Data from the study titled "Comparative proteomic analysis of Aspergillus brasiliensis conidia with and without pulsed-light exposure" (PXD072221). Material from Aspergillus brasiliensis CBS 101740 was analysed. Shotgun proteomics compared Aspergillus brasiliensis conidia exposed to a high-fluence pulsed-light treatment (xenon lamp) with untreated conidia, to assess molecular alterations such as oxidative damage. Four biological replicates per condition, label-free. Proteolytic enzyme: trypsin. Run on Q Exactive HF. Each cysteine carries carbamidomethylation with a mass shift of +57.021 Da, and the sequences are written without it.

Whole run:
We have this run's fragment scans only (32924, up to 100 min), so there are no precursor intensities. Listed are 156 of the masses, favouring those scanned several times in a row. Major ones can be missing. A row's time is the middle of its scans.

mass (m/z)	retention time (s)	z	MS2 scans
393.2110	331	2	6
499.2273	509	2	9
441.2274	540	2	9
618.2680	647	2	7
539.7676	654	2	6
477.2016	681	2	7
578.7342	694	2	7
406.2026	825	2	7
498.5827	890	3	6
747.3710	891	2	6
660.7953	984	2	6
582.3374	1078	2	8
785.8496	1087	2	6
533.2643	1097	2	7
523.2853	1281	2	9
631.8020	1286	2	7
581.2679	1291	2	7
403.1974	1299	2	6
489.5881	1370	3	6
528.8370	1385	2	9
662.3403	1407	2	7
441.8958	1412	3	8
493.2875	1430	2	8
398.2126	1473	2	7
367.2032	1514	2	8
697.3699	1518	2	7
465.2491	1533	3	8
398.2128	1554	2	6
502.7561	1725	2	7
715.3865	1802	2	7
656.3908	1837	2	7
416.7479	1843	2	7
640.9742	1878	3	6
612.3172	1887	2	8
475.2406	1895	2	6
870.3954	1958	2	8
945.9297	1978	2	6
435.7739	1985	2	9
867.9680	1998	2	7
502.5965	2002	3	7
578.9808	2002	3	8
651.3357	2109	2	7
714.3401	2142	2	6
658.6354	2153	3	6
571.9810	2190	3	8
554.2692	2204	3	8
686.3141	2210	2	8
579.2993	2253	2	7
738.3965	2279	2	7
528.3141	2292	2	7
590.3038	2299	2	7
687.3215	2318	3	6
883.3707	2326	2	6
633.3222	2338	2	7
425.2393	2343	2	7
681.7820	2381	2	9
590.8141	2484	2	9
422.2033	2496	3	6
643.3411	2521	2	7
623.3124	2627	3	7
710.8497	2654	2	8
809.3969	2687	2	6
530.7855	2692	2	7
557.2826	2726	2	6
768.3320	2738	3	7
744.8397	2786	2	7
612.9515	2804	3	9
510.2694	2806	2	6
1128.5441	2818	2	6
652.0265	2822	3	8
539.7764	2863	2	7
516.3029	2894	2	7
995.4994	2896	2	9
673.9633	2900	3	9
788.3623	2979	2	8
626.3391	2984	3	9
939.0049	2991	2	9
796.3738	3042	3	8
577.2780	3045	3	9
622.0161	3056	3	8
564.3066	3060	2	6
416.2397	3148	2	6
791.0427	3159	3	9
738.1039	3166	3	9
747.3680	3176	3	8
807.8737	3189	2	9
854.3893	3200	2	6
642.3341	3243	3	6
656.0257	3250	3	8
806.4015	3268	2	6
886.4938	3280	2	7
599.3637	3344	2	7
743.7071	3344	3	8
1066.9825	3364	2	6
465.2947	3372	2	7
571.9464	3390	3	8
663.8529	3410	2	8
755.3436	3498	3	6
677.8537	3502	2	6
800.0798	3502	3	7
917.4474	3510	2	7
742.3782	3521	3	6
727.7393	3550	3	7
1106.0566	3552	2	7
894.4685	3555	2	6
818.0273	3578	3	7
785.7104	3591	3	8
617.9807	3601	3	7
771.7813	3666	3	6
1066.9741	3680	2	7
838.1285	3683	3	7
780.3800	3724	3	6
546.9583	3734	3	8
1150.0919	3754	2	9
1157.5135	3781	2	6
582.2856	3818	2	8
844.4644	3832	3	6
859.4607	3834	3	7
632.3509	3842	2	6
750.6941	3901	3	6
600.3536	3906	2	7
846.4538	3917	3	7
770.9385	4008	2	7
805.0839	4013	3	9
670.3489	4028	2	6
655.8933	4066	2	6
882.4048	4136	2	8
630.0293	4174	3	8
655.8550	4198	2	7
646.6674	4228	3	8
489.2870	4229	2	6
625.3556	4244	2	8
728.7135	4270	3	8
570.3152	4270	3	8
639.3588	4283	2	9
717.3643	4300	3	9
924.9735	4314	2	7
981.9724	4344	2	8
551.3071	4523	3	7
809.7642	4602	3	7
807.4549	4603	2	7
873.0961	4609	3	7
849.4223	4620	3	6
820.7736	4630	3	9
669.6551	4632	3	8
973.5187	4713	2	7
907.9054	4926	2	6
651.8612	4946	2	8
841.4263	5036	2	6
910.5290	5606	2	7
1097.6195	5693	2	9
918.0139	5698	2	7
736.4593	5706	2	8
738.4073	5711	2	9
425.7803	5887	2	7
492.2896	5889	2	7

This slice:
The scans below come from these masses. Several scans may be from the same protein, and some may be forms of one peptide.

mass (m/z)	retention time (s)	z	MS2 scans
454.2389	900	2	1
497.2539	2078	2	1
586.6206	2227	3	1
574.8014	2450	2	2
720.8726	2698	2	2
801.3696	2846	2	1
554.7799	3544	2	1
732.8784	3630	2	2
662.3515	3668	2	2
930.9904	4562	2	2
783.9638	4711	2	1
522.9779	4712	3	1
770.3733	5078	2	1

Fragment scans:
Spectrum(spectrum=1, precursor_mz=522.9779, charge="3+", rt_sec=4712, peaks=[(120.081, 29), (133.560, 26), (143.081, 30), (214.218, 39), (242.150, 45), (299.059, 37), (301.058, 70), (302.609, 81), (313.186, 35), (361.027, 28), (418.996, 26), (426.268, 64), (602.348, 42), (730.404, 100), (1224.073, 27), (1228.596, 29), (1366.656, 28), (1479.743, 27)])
ID: AAVALLQAVGAGADLVK
Match probability: 0.90
Source protein: Large ribosomal subunit protein uL4 (ASPBRDRAFT_45745, A0A1L9UCZ0)
Fragment ions:
602.348	y6
730.404	y8 +GA
143.081	b2 +AA
242.150	b3 +V
313.186	b4 +A
426.268	b5 +L

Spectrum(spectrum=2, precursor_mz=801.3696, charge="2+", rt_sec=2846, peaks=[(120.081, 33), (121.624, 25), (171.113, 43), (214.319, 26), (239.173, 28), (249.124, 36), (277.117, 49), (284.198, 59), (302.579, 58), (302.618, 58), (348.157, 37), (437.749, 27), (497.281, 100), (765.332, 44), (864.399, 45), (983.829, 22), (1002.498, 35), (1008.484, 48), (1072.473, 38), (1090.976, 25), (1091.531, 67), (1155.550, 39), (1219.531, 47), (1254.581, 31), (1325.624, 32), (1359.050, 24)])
ID: FEAYGGLVSGTEESR
Match probability: 0.90
Source protein: Trehalase (ASPBRDRAFT_120012, A0A1L9US54)
Fragment ions:
765.332	y7
864.399	y8 +V
1091.531	y11 +GGL
1254.581	y12 +Y
1325.624	y13 +A
277.117	b2 +FE
348.157	b3 +A
249.124	a2
120.081	F immonium

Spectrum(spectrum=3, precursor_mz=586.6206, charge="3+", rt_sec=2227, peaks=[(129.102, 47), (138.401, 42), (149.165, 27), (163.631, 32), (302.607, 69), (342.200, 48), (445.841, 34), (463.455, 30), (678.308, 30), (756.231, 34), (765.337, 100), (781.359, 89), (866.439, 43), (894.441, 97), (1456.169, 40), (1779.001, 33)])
ID: RFEAYGGLVSGTEESR
Match probability: 0.90
Source protein: Trehalase (ASPBRDRAFT_120012, A0A1L9US54)
Fragment ions:
678.308	y6
765.337	y7 +S
781.359	b7
894.441	b8 +L

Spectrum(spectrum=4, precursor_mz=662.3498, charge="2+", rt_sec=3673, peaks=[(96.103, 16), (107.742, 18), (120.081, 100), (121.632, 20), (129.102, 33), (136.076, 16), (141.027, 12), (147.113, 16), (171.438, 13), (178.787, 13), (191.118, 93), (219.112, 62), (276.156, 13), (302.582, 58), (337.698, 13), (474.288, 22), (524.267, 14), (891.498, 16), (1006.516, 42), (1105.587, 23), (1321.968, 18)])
ID: AFVDFNGVVVEK
Match probability: 0.99
Source protein: Trehalase (ASPBRDRAFT_120012, A0A1L9US54)
Fragment ions:
147.113	y1 +K
276.156	y2 +E
474.288	y4 +VV
891.498	y8
1006.516	y9 +D
1105.587	y10 +V
219.112	b2 +AF
129.102	y1-H2O
191.118	a2
120.081	F immonium

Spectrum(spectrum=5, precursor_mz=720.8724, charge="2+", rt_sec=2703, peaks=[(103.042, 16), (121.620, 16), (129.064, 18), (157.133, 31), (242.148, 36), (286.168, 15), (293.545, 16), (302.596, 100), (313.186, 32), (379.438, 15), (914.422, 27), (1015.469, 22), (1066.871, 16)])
ID: ALGAITPYETYNK
Match probability: 0.90
Source protein: Trehalase (ASPBRDRAFT_120012, A0A1L9US54)
Fragment ions:
914.422	y7
1015.469	y8 +T
242.148	b3 +ALG
313.186	b4 +A
157.133	a2
129.064	int GA

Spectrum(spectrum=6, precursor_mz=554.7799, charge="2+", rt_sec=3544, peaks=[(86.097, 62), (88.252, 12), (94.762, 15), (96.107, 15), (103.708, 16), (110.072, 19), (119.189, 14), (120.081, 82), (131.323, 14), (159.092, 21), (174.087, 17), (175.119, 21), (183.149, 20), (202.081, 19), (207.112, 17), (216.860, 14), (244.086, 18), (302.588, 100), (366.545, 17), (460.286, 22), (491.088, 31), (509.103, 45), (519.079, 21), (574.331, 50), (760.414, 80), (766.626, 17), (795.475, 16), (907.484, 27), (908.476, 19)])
ID: NSFWNALTR
Match probability: 0.99
Source protein: Trehalase (ASPBRDRAFT_120012, A0A1L9US54)
Fragment ions:
175.119	y1 +R
460.286	y4 +ALT
574.331	y5 +N
760.414	y6 +W
907.484	y7 +F
202.081	b2 +NS
174.087	a2
86.097	L/I immonium
120.081	F immonium
159.092	W immonium

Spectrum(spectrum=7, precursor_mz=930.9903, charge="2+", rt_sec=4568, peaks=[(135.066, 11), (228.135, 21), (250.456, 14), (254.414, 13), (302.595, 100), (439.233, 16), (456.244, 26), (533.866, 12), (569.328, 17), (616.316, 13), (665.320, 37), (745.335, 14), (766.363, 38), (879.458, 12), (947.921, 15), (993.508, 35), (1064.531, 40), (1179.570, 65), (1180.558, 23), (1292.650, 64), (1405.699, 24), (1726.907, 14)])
ID: LDVQLLDANITPEYTR
Match probability: 0.99
Source protein: Trehalase (ASPBRDRAFT_120012, A0A1L9US54)
Fragment ions:
439.233	y3 +YTR
665.320	y5 +PE
766.363	y6 +T
879.458	y7 +I
993.508	y8 +N
1064.531	y9 +A
1179.570	y10 +D
1292.650	y11 +L
456.244	b4
569.328	b5 +L
1405.699	b13-NH3
228.135	int VQ

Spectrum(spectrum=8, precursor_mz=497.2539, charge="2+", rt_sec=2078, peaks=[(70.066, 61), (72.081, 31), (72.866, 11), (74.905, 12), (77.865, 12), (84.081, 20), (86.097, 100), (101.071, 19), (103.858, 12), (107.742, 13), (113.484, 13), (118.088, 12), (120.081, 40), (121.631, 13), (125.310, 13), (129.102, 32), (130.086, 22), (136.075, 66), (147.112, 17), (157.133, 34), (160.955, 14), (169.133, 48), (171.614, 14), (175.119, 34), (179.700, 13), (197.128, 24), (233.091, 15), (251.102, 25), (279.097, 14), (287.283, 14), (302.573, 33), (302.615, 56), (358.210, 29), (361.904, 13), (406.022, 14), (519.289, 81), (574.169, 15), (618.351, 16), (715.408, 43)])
ID: YDPVSGLSR
Match probability: 0.95
Source protein: Trehalase (ASPBRDRAFT_120012, A0A1L9US54)
Fragment ions:
175.119	y1 +R
519.289	y5
618.351	y6 +V
715.408	y7 +P
358.210	y7²⁺
279.097	b2 +YD
251.102	a2
169.133	int PV-CO
197.128	int PV
70.066	P immonium
72.081	V immonium
86.097	L/I immonium
136.075	Y immonium

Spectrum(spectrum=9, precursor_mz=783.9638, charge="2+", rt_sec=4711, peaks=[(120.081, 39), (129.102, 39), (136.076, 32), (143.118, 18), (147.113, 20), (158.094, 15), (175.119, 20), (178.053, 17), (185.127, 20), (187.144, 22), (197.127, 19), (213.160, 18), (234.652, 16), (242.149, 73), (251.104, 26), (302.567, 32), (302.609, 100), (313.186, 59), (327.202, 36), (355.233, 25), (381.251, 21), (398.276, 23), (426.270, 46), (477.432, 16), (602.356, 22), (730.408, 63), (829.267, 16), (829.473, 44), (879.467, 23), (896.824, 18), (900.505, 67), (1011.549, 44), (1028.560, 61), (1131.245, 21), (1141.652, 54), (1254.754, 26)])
The same neutral mass as scan 1, at another charge and at about the same time. The peaks in common include scan 1's b3, b4, b5, y6 and y8.
ID: AAVALLQAVGAGADLVK
Match probability: 0.99
Source protein: Large ribosomal subunit protein uL4 (ASPBRDRAFT_45745, A0A1L9UCZ0)
Fragment ions:
147.113	y1 +K
602.356	y6
730.408	y8 +GA
829.473	y9 +V
900.505	y10 +A
1028.560	y11 +Q
1141.652	y12 +L
1254.754	y13 +L
242.149	b3 +AAV
313.186	b4 +A
426.270	b5 +L
129.102	y1-H2O
1011.549	y11-NH3
398.276	a5
185.127	int AL
213.160	int LV
355.233	int LLQ

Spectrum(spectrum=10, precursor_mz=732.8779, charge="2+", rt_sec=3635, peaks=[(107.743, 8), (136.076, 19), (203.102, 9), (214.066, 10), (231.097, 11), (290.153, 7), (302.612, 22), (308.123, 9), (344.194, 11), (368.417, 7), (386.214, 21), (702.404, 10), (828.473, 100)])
ID: TEYSGVPFVVPGGR
Match probability: 0.60
Source protein: Trehalase (ASPBRDRAFT_120012, A0A1L9US54), if the peptide is right
Fragment ions:
386.214	y4
828.473	y8
231.097	b2 +TE
203.102	a2
308.123	int YSG
344.194	int VPF
136.076	Y immonium

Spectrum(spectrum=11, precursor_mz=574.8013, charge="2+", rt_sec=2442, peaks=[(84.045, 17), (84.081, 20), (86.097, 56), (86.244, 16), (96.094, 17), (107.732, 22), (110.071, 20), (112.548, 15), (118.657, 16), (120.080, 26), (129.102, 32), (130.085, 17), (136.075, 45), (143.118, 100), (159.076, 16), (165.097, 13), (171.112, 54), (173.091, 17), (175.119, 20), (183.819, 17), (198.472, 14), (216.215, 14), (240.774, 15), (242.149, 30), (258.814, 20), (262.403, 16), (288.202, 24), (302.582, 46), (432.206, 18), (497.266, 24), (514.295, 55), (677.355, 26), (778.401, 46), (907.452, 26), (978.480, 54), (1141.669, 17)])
ID: GIAETYPELR
Match probability: 0.99
Source protein: Trehalase (ASPBRDRAFT_120012, A0A1L9US54)
Fragment ions:
175.119	y1 +R
288.202	y2 +L
514.295	y4 +PE
677.355	y5 +Y
778.401	y6 +T
907.452	y7 +E
978.480	y8 +A
171.112	b2 +GI
242.149	b3 +A
497.266	y4-NH3
143.118	a2
84.045	E-H2O immonium
86.097	L/I immonium
136.075	Y immonium

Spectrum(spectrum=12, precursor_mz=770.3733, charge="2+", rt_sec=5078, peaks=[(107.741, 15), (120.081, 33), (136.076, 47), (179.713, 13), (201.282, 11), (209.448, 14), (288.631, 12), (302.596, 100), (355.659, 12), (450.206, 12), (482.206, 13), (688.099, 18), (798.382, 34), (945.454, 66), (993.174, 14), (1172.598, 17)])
ID: FGYNIFSFFNQR
Match probability: 0.90
Source protein: NADH-ubiquinone oxidoreductase chain 5 (ASPBRDRAFT_99870, A0A1L9U199)
Fragment ions:
798.382	y6
945.454	y7 +F
1172.598	y9 +NI
482.206	b4
120.081	F immonium
136.076	Y immonium

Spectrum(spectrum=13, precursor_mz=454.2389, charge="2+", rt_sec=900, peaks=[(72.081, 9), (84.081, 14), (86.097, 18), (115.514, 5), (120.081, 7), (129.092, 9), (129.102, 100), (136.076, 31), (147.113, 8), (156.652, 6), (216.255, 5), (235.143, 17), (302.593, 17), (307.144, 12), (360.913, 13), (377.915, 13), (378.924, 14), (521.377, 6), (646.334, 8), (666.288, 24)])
ID: no peptide assigned

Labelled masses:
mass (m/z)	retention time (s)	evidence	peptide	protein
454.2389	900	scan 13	unlabelled	-
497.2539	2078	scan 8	YDPVSGLSR	Trehalase (A0A1L9US54)
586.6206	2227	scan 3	RFEAYGGLVSGTEESR	Trehalase (A0A1L9US54)
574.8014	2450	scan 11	GIAETYPELR	Trehalase (A0A1L9US54)
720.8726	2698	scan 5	ALGAITPYETYNK	Trehalase (A0A1L9US54)
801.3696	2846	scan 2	FEAYGGLVSGTEESR	Trehalase (A0A1L9US54)
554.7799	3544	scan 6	NSFWNALTR	Trehalase (A0A1L9US54)
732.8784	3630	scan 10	TEYSGVPFVVPGGR (uncertain)	Trehalase (A0A1L9US54), if the peptide is right
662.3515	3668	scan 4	AFVDFNGVVVEK	Trehalase (A0A1L9US54)
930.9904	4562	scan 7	LDVQLLDANITPEYTR	Trehalase (A0A1L9US54)
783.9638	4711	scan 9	AAVALLQAVGAGADLVK	Large ribosomal subunit protein uL4 (A0A1L9UCZ0)
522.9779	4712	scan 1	AAVALLQAVGAGADLVK	Large ribosomal subunit protein uL4 (A0A1L9UCZ0)
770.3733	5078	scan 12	FGYNIFSFFNQR	NADH-ubiquinone oxidoreductase chain 5 (A0A1L9U199)

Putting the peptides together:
- Scans 2, 3, 4, 5, 6, 7, 8 and 11: 8 peptides of Trehalase (ASPBRDRAFT_120012, A0A1L9US54). These scans cover residues 170-178, 218-243, 381-389, 580-595, 647-658 and 710-722 of its 729 residues. Scan 10 may belong here too.